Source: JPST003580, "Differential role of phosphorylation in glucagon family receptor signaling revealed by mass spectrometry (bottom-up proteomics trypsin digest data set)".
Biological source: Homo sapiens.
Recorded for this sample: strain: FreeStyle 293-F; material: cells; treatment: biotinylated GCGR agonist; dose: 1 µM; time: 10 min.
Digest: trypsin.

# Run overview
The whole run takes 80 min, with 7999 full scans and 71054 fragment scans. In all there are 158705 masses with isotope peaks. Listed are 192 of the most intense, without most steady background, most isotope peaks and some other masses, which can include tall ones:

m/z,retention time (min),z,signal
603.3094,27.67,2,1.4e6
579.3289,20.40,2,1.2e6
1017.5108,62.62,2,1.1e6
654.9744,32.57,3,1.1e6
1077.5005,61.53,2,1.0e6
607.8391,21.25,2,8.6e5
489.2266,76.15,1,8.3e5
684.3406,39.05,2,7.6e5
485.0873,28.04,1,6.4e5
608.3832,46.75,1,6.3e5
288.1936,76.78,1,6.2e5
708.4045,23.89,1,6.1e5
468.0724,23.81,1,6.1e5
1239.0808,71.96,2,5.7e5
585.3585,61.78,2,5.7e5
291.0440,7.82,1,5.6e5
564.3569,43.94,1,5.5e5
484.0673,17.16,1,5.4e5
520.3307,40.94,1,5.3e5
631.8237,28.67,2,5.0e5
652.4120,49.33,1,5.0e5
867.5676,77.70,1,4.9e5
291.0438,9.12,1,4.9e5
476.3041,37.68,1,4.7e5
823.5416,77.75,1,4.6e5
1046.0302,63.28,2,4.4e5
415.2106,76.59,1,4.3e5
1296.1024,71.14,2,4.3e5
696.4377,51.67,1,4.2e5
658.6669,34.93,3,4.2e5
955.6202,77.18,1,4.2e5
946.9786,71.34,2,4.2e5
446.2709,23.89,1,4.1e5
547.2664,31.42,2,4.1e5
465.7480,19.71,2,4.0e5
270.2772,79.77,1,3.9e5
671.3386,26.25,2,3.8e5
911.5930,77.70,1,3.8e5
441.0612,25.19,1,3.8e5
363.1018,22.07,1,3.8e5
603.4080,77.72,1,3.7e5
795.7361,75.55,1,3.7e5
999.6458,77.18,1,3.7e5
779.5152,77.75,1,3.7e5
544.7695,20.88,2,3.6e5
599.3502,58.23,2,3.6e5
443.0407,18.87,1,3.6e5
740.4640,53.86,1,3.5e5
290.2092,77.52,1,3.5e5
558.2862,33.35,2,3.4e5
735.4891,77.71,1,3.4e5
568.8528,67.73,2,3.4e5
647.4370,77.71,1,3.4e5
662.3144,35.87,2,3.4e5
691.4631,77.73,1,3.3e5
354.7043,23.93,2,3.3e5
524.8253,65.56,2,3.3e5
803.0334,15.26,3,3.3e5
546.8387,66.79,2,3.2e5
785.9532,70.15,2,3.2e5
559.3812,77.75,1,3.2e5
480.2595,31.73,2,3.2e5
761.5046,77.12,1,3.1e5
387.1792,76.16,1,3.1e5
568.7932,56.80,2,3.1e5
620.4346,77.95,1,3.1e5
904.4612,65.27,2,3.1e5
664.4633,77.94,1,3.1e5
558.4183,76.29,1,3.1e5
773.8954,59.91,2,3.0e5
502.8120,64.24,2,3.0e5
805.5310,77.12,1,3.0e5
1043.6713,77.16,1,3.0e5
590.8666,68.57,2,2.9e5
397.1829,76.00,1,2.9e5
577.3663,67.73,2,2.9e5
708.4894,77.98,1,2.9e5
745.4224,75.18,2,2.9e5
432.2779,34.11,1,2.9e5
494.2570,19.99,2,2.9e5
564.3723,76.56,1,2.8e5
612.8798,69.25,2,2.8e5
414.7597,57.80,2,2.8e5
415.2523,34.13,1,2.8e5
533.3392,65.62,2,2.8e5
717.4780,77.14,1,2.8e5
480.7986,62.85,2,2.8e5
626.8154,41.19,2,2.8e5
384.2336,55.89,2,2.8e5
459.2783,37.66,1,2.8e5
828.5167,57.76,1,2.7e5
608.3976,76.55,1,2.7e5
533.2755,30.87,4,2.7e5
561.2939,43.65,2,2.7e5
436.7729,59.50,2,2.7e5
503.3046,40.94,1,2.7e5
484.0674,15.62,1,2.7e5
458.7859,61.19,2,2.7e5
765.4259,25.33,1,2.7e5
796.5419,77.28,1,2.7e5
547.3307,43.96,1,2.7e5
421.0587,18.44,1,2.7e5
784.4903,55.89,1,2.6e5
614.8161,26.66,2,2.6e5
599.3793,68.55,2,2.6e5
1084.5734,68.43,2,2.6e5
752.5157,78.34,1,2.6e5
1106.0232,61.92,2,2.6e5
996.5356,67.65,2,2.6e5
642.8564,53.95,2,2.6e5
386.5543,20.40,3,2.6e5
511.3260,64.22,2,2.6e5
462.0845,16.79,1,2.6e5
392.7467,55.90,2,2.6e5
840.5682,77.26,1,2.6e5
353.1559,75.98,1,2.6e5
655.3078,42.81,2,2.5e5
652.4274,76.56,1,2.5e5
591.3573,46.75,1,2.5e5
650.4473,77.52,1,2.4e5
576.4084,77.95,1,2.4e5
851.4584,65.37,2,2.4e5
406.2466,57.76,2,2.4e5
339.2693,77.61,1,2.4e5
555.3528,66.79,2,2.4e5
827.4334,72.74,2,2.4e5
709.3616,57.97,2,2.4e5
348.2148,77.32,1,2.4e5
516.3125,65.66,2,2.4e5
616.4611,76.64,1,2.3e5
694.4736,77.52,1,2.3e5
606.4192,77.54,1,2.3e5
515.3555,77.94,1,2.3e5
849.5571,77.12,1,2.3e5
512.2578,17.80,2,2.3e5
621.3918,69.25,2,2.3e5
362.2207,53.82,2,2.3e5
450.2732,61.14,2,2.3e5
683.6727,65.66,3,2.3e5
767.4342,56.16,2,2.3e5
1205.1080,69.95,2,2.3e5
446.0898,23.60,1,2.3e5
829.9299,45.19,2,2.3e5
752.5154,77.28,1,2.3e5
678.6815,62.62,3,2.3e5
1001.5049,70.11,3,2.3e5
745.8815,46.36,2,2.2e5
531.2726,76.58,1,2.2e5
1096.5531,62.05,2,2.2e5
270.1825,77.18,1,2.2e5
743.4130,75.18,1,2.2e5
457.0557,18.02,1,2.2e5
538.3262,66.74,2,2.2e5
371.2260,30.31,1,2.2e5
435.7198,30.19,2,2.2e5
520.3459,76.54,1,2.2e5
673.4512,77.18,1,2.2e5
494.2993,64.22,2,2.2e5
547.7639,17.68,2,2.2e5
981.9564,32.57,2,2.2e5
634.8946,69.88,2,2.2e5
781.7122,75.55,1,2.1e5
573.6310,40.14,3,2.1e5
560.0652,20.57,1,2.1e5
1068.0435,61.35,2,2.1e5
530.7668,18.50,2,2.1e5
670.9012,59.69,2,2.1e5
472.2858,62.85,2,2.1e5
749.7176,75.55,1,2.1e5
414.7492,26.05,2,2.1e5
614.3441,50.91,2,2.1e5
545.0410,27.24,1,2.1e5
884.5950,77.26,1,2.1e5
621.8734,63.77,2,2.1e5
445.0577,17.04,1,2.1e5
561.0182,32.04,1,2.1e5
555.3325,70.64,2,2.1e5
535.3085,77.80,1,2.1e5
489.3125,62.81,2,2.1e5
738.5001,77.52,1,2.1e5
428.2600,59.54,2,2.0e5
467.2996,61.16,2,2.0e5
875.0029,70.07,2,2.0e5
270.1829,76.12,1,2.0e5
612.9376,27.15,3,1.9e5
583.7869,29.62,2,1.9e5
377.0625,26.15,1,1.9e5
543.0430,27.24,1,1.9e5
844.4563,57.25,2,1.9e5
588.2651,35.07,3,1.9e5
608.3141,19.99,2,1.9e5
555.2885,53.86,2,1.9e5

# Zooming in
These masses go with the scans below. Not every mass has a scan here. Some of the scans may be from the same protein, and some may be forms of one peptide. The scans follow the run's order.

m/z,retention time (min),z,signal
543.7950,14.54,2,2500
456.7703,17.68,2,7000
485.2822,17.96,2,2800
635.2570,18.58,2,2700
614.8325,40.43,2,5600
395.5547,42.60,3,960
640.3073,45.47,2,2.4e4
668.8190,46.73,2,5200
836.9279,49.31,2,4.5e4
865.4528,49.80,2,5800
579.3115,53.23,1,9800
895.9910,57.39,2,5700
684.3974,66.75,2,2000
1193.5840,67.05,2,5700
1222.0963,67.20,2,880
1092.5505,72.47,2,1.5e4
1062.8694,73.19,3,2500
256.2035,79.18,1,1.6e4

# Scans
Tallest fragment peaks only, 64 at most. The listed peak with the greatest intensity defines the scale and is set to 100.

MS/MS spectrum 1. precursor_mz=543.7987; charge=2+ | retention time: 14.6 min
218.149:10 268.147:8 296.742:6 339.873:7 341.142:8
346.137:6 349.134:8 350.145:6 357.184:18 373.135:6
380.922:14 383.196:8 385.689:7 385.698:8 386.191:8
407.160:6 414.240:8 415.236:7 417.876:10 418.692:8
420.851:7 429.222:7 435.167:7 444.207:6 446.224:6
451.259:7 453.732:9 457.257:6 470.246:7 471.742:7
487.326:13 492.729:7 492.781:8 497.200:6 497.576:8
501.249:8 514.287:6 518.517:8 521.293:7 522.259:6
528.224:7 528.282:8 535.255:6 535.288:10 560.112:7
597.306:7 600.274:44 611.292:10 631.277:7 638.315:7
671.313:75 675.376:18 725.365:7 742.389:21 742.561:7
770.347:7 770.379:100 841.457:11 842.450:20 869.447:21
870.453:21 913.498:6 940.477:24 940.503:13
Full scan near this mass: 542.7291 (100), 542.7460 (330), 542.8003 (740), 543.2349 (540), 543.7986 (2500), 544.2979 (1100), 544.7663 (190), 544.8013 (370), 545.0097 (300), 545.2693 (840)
Fragment ions: 218.149 (y2 +AK) | 487.326 (y5 +AVV) | 357.184 (b3 +RAE) | 600.274 (b6 +AGD) | 671.313 (b7 +A) | 770.379 (b8 +V) | 385.689 (b8²⁺) | 869.447 (b9 +V) | 940.477 (b10 +A) | 841.457 (y9-H2O) | 742.389 (a8) | 535.288 (parent-NH3²⁺) | 373.135 (int EAGD) | 870.453 (b9+i)
Candidate: RAEAGDAVVAK (0.99)

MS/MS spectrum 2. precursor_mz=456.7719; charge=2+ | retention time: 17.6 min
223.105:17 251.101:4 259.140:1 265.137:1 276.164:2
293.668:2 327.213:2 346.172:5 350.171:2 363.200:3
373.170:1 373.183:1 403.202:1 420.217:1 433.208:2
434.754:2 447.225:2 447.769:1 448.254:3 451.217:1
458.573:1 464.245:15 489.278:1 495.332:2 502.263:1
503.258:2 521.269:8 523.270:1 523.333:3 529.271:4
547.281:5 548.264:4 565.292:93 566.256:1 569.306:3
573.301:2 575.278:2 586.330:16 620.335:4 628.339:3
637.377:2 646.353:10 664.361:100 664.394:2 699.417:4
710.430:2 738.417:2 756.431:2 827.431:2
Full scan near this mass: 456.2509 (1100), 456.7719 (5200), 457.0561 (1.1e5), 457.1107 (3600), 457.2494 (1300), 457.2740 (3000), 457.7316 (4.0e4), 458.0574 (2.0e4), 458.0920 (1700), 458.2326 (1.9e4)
Fragment ions: 276.164 (y2 +TR) | 489.278 (y4 +VN) | 586.330 (y5 +P) | 293.668 (y5²⁺) | 699.417 (y6 +I) | 327.213 (b3 +GRI) | 523.333 (b5 +PV) | 637.377 (b6 +N) | 738.417 (b7 +T) | 259.140 (y2-NH3) | 373.183 (y3-NH3) | 569.306 (y5-NH3) | 710.430 (a7) | 447.769 (parent-H2O²⁺) | 448.254 (parent-NH3²⁺)
Candidate: GRIPVNTR (0.90)
Further peaks fit a co-eluting peptide: SYVTTSTR (2+), giving 251.101 (b2) | 350.171 (b3) | 363.200 (y3) | 451.217 (b4) | 464.245 (y4) | 565.292 (y5) | 664.361 (y6)

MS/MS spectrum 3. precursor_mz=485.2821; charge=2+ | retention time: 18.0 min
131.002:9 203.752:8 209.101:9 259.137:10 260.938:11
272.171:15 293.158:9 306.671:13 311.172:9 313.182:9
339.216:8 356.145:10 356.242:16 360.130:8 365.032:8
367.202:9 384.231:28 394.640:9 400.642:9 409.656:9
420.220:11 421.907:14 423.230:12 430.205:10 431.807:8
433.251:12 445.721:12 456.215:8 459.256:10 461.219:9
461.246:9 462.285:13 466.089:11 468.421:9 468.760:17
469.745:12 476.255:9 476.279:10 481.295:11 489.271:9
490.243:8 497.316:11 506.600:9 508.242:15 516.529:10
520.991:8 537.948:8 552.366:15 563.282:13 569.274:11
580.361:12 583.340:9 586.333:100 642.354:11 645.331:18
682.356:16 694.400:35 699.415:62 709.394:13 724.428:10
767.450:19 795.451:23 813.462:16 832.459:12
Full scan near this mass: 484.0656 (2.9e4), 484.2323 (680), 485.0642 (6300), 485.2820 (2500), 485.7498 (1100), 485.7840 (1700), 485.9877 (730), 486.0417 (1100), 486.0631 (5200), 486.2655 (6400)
Compared with scan 2, the neutral mass is about 57.02 Da heavier. Recurring here: that scan's y4, y5 and y6. Moved by the same mass: scan 2's b3 to 384.231, b5 to 580.361, b6 to 694.400, b7 to 795.451.
Fragment ions: 489.271 (y4) | 586.333 (y5 +P) | 699.415 (y6 +I) | 384.231 (b3 +[Carbamidomethyl]-GRI) | 481.295 (b4 +P) | 580.361 (b5 +V) | 694.400 (b6 +N) | 795.451 (b7 +T) | 259.137 (y2-NH3) | 367.202 (b3-NH3) | 356.242 (a3) | 552.366 (a5) | 767.450 (a7) | 476.279 (parent-H2O²⁺) | 311.172 (int PVN)
Candidate: [Carbamidomethyl]-GRIPVNTR (0.70)

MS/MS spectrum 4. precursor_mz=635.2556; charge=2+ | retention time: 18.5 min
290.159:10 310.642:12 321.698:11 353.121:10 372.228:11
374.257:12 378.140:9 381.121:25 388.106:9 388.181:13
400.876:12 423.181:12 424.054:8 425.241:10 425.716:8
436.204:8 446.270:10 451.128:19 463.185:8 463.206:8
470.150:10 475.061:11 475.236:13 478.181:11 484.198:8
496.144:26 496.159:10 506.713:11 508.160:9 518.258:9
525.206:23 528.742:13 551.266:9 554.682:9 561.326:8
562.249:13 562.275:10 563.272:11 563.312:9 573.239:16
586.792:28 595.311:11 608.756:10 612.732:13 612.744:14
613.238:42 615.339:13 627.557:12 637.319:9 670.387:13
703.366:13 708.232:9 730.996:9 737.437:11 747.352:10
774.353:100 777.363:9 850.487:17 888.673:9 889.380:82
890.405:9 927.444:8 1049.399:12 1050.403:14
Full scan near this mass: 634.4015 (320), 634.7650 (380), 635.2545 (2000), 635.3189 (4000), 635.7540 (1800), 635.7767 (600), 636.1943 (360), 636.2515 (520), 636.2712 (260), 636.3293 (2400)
Fragment ions: 475.236 (y3 +YHR) | 562.275 (y4 +S) | 774.353 (y6 +PD) | 889.380 (y7 +D) | 1049.399 (y8 +C[Carbamidomethyl]) | 525.206 (y8²⁺) | 381.121 (b2 +[Carbamidomethyl]-YC[Carbamidomethyl]) | 496.144 (b3 +D) | 708.232 (b5 +PD) | 353.121 (a2) | 1050.403 (y8+i)
Candidate: [Carbamidomethyl]-YC[Carbamidomethyl]DPDSYHR (0.80)

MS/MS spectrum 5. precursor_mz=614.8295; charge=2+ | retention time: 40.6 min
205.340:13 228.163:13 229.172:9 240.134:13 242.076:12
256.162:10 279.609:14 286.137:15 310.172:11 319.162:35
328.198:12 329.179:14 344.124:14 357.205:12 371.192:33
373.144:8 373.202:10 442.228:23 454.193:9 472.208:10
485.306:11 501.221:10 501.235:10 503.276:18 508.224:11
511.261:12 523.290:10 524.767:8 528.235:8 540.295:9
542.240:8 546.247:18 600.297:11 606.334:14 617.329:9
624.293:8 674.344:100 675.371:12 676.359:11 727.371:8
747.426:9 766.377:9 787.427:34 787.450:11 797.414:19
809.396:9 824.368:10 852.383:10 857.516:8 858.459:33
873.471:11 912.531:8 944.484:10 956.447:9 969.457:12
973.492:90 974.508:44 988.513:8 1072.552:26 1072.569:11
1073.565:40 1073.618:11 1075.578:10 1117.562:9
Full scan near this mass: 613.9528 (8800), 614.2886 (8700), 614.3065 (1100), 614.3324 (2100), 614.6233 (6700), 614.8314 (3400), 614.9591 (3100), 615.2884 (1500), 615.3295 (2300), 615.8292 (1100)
Fragment ions: 319.162 (y3 +DGK) | 503.276 (y5 +AI) | 617.329 (y6 +N) | 674.344 (y7 +G) | 787.427 (y8 +L) | 858.459 (y9 +A) | 973.492 (y10 +D) | 1072.569 (y11 +V) | 256.162 (b2 +[Carbamidomethyl]-VV) | 371.192 (b3 +D) | 442.228 (b4 +A) | 797.414 (b8) | 600.297 (y6-NH3) | 286.137 (int VDA)
Candidate: [Carbamidomethyl]-VVDALGNAIDGK (0.85)

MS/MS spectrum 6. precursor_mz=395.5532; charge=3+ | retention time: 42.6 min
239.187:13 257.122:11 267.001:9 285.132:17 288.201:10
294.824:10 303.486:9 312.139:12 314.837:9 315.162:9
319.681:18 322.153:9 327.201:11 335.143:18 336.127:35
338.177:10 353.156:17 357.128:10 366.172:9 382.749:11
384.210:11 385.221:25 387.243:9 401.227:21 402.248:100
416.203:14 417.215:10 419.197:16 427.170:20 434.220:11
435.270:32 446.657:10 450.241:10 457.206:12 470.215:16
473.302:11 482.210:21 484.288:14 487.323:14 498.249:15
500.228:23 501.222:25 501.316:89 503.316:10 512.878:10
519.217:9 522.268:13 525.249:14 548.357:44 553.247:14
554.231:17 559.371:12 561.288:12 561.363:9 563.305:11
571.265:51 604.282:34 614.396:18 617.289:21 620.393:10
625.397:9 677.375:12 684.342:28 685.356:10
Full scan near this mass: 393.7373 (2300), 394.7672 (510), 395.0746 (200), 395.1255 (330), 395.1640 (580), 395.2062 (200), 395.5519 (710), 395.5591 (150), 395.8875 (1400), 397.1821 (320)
Fragment ions: 288.201 (y2 +LR) | 402.248 (y3 +N) | 501.316 (y4 +V) | 614.396 (y5 +I) | 353.156 (b3 +TNH) | 500.228 (b4 +F) | 571.265 (b5 +A) | 684.342 (b6 +I) | 385.221 (y3-NH3) | 484.288 (y4-NH3) | 335.143 (b3-H2O) | 336.127 (b3-NH3) | 482.210 (b4-H2O) | 553.247 (b5-H2O) | 554.231 (b5-NH3) | 327.201 (int IVN) | 470.215 (int NHFA)
Candidate: TNHFAIVNLR (0.99)

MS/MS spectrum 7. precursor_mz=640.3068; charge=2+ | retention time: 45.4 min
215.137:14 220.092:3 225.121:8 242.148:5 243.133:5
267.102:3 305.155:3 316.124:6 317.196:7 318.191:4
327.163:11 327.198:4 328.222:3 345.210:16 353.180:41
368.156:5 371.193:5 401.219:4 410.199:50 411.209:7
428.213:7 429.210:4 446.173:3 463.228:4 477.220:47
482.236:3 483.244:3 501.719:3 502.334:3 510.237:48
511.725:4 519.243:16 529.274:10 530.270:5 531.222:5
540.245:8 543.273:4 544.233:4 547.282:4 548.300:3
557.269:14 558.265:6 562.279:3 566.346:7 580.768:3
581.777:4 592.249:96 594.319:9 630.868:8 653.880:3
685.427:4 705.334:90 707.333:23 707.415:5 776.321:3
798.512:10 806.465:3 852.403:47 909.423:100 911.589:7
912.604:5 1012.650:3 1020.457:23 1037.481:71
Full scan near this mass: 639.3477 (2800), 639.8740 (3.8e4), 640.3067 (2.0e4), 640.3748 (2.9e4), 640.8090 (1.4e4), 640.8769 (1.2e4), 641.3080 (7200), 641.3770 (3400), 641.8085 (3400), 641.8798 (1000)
Fragment ions: 317.196 (y3 +AAR) | 477.220 (y4 +C[Carbamidomethyl]) | 592.249 (y5 +D) | 705.334 (y6 +L) | 852.403 (y7 +F) | 909.423 (y8 +G) | 1037.481 (y9 +Q) | 519.243 (y9²⁺) | 243.133 (b2 +EI) | 371.193 (b3 +Q) | 428.213 (b4 +G) | 1020.457 (y9-NH3) | 510.237 (y9-H2O²⁺) | 225.121 (b2-H2O) | 353.180 (b3-H2O) | 410.199 (b4-H2O) | 557.269 (b5-H2O) | 215.137 (a2) | 242.148 (int IQ)
Candidate: EIQGFLDC[Carbamidomethyl]AAR (0.99)

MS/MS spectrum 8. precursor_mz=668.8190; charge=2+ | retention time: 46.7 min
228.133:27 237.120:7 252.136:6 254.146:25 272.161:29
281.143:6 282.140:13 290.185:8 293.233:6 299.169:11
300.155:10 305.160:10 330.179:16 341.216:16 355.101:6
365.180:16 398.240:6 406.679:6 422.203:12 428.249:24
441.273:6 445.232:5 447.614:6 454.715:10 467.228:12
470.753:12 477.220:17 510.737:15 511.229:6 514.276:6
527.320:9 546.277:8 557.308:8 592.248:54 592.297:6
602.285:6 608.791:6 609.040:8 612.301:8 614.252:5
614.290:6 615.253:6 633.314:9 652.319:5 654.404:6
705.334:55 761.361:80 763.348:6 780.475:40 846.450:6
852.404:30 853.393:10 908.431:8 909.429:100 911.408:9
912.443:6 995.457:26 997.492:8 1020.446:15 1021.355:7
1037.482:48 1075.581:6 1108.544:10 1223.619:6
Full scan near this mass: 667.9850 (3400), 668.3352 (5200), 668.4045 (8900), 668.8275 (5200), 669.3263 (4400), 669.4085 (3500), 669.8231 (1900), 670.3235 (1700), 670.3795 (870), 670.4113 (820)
Fragment ions: 477.220 (y4) | 592.248 (y5 +D) | 705.334 (y6 +L) | 852.404 (y7 +F) | 909.429 (y8 +G) | 1037.482 (y9 +Q) | 300.155 (b2 +[Carbamidomethyl]-EI) | 1020.446 (b8) | 510.737 (y9-NH3²⁺) | 282.140 (b2-H2O) | 467.228 (b4-H2O) | 614.290 (b5-H2O) | 272.161 (a2) | 299.169 (int IQG)
Candidate: [Carbamidomethyl]-EIQGFLDC[Carbamidomethyl]AAR (0.50); else E[Carbamidomethyl]IQGFLDC[Carbamidomethyl]AAR (0.15)

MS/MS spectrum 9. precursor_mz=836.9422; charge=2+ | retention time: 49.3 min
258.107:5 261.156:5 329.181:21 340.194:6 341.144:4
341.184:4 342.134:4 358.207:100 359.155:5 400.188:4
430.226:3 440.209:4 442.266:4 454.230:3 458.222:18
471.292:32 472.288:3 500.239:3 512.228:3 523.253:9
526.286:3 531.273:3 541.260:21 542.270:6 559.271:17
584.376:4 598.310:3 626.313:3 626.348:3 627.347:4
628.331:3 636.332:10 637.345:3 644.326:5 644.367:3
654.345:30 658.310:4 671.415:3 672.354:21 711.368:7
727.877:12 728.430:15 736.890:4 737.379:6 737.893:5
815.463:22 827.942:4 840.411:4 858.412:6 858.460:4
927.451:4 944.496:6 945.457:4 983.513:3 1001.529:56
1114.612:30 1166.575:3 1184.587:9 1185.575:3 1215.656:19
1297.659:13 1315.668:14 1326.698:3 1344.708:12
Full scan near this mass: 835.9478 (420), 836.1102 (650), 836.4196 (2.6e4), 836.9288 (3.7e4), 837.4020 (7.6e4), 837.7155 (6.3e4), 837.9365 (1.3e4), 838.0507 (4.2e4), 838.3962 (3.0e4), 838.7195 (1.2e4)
Fragment ions: 261.156 (y2 +NK) | 358.207 (y3 +P) | 471.292 (y4 +L) | 584.376 (y5 +L) | 671.415 (y6 +S) | 728.430 (y7 +G) | 815.463 (y8 +S) | 944.496 (y9 +E) | 1001.529 (y10 +G) | 1114.612 (y11 +L) | 1215.656 (y12 +T) | 1344.708 (y13 +E) | 736.890 (y14²⁺ +Q) | 329.181 (b3 +SIQ) | 458.222 (b4 +E) | 559.271 (b5 +T) | 672.354 (b6 +L) | 858.412 (b8 +GE) | 945.457 (b9 +S) | 1315.668 (b13) | 341.184 (y3-NH3) | 983.513 (y10-H2O) | 1326.698 (y13-H2O) | 727.877 (y14-H2O²⁺) | 440.209 (b4-H2O) | 541.260 (b5-H2O) | 654.345 (b6-H2O) | 711.368 (b7-H2O) | 840.411 (b8-H2O) | 927.451 (b9-H2O) | 1184.587 (b12-H2O) | 1185.575 (b12-NH3) | 1297.659 (b13-H2O) | 430.226 (a4) | 531.273 (a5) | 827.942 (parent-H2O²⁺) | 258.107 (int QE) | 341.144 (int QET-H2O) | 359.155 (int QET)
Candidate: SIQETLGESGSLLPNK (0.99)

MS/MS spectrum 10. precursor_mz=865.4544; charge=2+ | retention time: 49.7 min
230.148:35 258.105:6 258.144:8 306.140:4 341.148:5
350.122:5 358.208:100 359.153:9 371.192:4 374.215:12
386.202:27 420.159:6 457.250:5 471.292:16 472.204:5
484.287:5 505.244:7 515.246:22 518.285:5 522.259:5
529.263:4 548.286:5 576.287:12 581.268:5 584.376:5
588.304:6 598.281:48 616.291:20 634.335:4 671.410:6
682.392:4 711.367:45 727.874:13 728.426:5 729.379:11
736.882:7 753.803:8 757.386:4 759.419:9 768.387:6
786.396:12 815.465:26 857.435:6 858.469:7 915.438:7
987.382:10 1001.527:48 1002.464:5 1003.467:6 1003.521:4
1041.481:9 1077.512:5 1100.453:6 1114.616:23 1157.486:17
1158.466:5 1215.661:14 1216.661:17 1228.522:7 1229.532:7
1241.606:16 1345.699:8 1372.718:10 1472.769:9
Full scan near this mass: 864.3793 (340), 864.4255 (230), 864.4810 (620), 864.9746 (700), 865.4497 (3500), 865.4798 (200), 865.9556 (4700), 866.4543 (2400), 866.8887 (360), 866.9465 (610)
Relative to scan 9, the neutral mass is about 57.02 Da heavier. The peaks in common include scan 9's y5, y6, y7, y8, y10, y11, y12 and y14²⁺. Shifted by that mass: scan 9's b3 to 386.202, b4 to 515.246, b5 to 616.291, b6 to 729.379, b8 to 915.438.
Fragment ions: 358.208 (y3 +PNK) | 471.292 (y4 +L) | 584.376 (y5 +L) | 671.410 (y6 +S) | 728.426 (y7 +G) | 815.465 (y8 +S) | 1001.527 (y10 +GE) | 1114.616 (y11 +L) | 1215.661 (y12 +T) | 1472.769 (y14 +QE) | 736.882 (y14²⁺) | 258.144 (b2 +[Carbamidomethyl]-SI) | 386.202 (b3 +Q) | 515.246 (b4 +E) | 616.291 (b5 +T) | 729.379 (b6 +L) | 786.396 (b7 +G) | 915.438 (b8 +E) | 1002.464 (b9 +S) | 1372.718 (b13) | 727.874 (y14-H2O²⁺) | 598.281 (b5-H2O) | 711.367 (b6-H2O) | 768.387 (b7-H2O) | 1041.481 (b10-H2O) | 1241.606 (b12-H2O) | 230.148 (a2) | 359.153 (int QET) | 371.192 (int IQE) | 1003.467 (b9+i) | 1216.661 (y12+i)
Candidate: [Carbamidomethyl]-SIQETLGESGSLLPNK (0.70)

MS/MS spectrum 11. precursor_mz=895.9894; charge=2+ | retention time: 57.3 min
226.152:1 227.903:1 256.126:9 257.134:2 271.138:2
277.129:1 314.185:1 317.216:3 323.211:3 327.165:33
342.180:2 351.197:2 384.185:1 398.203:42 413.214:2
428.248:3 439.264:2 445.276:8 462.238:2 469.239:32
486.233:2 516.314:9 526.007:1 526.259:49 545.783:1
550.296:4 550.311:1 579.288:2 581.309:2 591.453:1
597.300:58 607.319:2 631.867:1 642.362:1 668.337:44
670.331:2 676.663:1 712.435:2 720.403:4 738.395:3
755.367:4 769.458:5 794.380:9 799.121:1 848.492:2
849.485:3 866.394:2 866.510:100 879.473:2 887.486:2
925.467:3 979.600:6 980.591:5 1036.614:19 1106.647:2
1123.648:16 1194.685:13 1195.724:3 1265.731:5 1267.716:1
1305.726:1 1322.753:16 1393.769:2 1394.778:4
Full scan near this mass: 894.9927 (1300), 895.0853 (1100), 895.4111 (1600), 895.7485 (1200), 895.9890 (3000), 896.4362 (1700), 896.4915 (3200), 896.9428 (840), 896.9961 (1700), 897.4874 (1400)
Fragment ions: 317.216 (y3 +GLK) | 445.276 (y4 +Q) | 516.314 (y5 +A) | 712.435 (y7 +PV) | 769.458 (y8 +G) | 866.510 (y9 +P) | 979.600 (y10 +L) | 1036.614 (y11 +G) | 1123.648 (y12 +S) | 1194.685 (y13 +A) | 1265.731 (y14 +A) | 1322.753 (y15 +G) | 1393.769 (y16 +A) | 256.126 (b3 +[Acetyl]-AAA) | 327.165 (b4 +A) | 398.203 (b5 +A) | 469.239 (b6 +A) | 526.259 (b7 +G) | 597.300 (b8 +A) | 668.337 (b9 +A) | 755.367 (b10 +S) | 925.467 (b12 +GL) | 428.248 (y4-NH3) | 849.485 (y9-NH3) | 1305.726 (y15-NH3) | 579.288 (b8-H2O) | 794.380 (b11-H2O) | 887.486 (parent-NH3²⁺) | 271.138 (int AAAG) | 550.296 (int PGPVAQ)
Candidate: [Acetyl]-AAAAAAGAASGLPGPVAQGLK (0.99)

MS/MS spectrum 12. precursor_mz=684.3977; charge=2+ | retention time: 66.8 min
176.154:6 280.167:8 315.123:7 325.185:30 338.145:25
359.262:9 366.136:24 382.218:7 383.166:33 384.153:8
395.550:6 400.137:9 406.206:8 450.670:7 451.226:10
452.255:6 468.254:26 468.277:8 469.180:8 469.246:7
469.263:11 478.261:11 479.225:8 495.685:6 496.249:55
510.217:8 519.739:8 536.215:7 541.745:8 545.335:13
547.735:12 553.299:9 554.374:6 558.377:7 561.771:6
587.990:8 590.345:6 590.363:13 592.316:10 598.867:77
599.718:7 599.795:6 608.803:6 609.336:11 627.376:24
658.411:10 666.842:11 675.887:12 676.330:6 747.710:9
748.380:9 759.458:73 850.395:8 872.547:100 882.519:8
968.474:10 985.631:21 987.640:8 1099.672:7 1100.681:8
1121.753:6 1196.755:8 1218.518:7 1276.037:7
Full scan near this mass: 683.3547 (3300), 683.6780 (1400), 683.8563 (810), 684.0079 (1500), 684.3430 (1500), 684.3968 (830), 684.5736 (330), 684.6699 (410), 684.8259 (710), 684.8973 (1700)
Fragment ions: 359.262 (y3 +IVK) | 545.335 (y5 +AD) | 658.411 (y6 +L) | 759.458 (y7 +T) | 872.547 (y8 +I) | 985.631 (y9 +I) | 1099.672 (y10 +N) | 598.867 (y11²⁺ +P) | 627.376 (y12²⁺ +G) | 383.166 (b4) | 496.249 (b5 +I) | 609.336 (b6 +I) | 590.345 (y11-NH3²⁺) | 366.136 (b4-NH3) | 479.225 (b5-NH3) | 592.316 (b6-NH3) | 468.254 (a5) | 675.887 (parent-NH3²⁺) | 325.185 (int PNI) | 1100.681 (y10+i)
Candidate: [Carbamidomethyl]-GGPNIITLADIVK (0.75)

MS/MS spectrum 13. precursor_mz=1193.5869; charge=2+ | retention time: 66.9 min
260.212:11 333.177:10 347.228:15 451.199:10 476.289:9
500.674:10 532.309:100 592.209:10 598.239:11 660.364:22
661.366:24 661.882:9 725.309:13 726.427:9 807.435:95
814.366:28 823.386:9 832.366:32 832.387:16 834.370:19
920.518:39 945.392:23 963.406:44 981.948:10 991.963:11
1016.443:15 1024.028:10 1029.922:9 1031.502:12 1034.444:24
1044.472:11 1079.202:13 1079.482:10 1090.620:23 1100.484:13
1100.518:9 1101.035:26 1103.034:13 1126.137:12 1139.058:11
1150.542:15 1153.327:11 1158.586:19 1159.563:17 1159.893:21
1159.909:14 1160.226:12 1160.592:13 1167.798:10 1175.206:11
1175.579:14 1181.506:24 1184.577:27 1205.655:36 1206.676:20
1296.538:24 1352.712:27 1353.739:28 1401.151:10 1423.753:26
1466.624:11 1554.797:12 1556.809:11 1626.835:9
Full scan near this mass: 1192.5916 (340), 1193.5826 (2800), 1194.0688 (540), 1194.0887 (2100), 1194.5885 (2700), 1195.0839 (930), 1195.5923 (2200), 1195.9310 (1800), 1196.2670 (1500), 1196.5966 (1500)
Fragment ions: 347.228 (y3 +SLK) | 532.309 (y5 +GQ) | 660.364 (y6 +Q) | 807.435 (y7 +F) | 920.518 (y8 +I) | 1090.620 (y10 +GI) | 1205.655 (y11 +D) | 1352.712 (y12 +F) | 1423.753 (y13 +A) | 1554.797 (y14 +M) | 1100.518 (y20²⁺) | 832.366 (b8) | 963.406 (b9 +M) | 1034.444 (b10 +A) | 1181.506 (b11 +F) | 1296.538 (b12 +D) | 1466.624 (b14 +GI) | 814.366 (b8-H2O) | 945.392 (b9-H2O) | 1016.443 (b10-H2O) | 1184.577 (parent-H2O²⁺)
Candidate: SVDETTQAMAFDGIIFQGQSLK (0.99)

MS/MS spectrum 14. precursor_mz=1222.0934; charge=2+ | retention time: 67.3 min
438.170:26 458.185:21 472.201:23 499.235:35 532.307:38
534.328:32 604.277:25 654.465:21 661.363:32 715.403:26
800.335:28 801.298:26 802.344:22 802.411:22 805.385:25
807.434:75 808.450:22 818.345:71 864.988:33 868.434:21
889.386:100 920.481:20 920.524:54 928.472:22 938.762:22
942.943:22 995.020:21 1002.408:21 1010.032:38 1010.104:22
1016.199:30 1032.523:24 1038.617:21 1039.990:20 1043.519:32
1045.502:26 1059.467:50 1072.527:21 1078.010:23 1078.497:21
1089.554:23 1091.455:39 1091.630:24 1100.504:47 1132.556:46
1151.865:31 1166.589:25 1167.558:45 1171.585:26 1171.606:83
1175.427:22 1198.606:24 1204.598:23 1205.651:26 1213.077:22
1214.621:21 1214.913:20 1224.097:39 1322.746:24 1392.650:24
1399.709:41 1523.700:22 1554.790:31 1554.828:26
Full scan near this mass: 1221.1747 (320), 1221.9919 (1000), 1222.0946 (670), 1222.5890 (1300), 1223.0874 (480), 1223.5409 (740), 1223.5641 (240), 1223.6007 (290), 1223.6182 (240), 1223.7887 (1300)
Fragment ions: 532.307 (y5) | 807.434 (y7 +FQ) | 920.524 (y8 +I) | 1205.651 (y11 +DGI) | 1554.790 (y14 +MAF) | 818.345 (b7) | 889.386 (b8 +A) | 1091.455 (b10 +MA) | 868.434 (y16-H2O²⁺) | 800.335 (b7-H2O) | 1002.408 (b9-H2O) | 1213.077 (parent-H2O²⁺)
Candidate: [Carbamidomethyl]-SVDETTQAMAFDGIIFQGQSLK (0.35)

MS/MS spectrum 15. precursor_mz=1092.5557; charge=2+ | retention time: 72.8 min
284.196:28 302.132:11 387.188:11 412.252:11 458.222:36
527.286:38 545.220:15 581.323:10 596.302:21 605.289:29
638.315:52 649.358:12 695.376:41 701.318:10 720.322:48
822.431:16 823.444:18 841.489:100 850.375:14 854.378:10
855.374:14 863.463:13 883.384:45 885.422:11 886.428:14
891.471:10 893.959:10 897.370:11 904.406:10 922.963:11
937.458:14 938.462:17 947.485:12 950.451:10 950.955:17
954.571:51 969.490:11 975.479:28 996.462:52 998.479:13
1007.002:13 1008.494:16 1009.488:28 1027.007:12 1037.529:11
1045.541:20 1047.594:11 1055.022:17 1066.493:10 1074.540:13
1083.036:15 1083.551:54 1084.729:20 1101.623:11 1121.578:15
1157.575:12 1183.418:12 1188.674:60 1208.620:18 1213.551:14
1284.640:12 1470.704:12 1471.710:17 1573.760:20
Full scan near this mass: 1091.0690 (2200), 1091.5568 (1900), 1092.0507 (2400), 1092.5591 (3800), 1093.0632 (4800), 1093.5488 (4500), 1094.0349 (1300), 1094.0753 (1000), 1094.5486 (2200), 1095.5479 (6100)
Fragment ions: 841.489 (y7) | 954.571 (y8 +L) | 1101.623 (y9 +F) | 1188.674 (y10 +S) | 387.188 (b3 +[Carbamidomethyl]-VTE) | 458.222 (b4 +A) | 605.289 (b5 +F) | 720.322 (b6 +D) | 883.384 (b7 +Y) | 996.462 (b8 +L) | 1083.551 (parent-H2O²⁺) | 302.132 (int TEA)
Candidate: [Carbamidomethyl]-VTEAFDYLSFLPLQTVQR (0.40)

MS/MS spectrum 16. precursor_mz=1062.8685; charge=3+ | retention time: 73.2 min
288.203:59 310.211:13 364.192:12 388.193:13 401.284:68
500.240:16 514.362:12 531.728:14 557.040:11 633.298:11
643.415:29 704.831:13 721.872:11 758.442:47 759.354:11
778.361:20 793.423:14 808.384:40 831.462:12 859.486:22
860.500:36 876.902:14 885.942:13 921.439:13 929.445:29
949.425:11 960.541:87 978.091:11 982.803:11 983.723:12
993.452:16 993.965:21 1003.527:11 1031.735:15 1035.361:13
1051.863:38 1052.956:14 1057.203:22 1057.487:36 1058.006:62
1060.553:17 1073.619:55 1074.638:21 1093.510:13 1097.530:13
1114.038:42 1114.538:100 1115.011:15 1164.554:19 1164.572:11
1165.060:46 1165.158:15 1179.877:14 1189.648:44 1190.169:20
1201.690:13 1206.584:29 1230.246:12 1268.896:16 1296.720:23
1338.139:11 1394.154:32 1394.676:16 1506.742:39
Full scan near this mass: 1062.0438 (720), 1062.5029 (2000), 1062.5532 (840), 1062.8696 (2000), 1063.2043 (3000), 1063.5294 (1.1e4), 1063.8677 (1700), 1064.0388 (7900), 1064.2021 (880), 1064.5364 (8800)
Fragment ions: 288.203 (y2 +IR) | 401.284 (y3 +L) | 514.362 (y4 +I) | 643.415 (y5 +E) | 758.442 (y6 +D) | 859.486 (y7 +T) | 960.541 (y8 +T) | 1073.619 (y9 +L) | 1201.690 (y10 +Q) | 388.193 (b3 +[Carbamidomethyl]-SSR) | 531.728 (b8²⁺) | 993.452 (b16²⁺) | 1057.487 (b17²⁺ +Q) | 1114.038 (b18²⁺ +L) | 1164.554 (b19²⁺ +T) | 1506.742 (b25²⁺) | 721.872 (y12-NH3²⁺) | 1206.584 (b20-NH3²⁺) | 1057.203 (parent-NH3³⁺) | 310.211 (int PLV) | 1114.538 (b18²⁺+i) | 1165.060 (b19²⁺+i)
Candidate: [Carbamidomethyl]-SSRPEFDWQDPLVLEEQLTTDEILIR (0.35)

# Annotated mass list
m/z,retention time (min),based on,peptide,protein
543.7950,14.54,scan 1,RAEAGDAVVAK,TIMM29
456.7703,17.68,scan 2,GRIPVNTR,DLD
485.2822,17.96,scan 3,[Carbamidomethyl]-GRIPVNTR (uncertain),"DLD, if the peptide is right"
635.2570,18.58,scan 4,[Carbamidomethyl]-YC[Carbamidomethyl]DPDSYHR (uncertain),"U2AF2, if the peptide is right"
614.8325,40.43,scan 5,[Carbamidomethyl]-VVDALGNAIDGK,ATP5F1A
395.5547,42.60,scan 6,TNHFAIVNLR,FANCI
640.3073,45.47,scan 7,EIQGFLDC[Carbamidomethyl]AAR,CHCHD1
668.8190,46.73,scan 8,[Carbamidomethyl]-EIQGFLDC[Carbamidomethyl]AAR (only a guess),"CHCHD1, if the peptide is right"
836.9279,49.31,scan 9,SIQETLGESGSLLPNK,CHCHD1
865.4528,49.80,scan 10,[Carbamidomethyl]-SIQETLGESGSLLPNK (uncertain),"CHCHD1, if the peptide is right"
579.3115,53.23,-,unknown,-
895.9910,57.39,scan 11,[Acetyl]-AAAAAAGAASGLPGPVAQGLK,IPO9
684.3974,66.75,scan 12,[Carbamidomethyl]-GGPNIITLADIVK (uncertain),"CSNK2A1 (or a close relative), if the peptide is right"
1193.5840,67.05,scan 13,SVDETTQAMAFDGIIFQGQSLK,U2AF2
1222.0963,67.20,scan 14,[Carbamidomethyl]-SVDETTQAMAFDGIIFQGQSLK (only a guess),"U2AF2, if the peptide is right"
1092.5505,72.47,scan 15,[Carbamidomethyl]-VTEAFDYLSFLPLQTVQR (only a guess),"FANCI, if the peptide is right"
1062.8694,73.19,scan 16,[Carbamidomethyl]-SSRPEFDWQDPLVLEEQLTTDEILIR (only a guess),"GCDH, if the peptide is right"
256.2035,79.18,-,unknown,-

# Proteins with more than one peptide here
- Scans 7 and 9: 2 peptides of Small ribosomal subunit protein mS37 (CHCHD1, Q96BP2). These scans cover residues 69-79 and 88-103 of its 118 residues. Scans 8 and 10 may belong here too.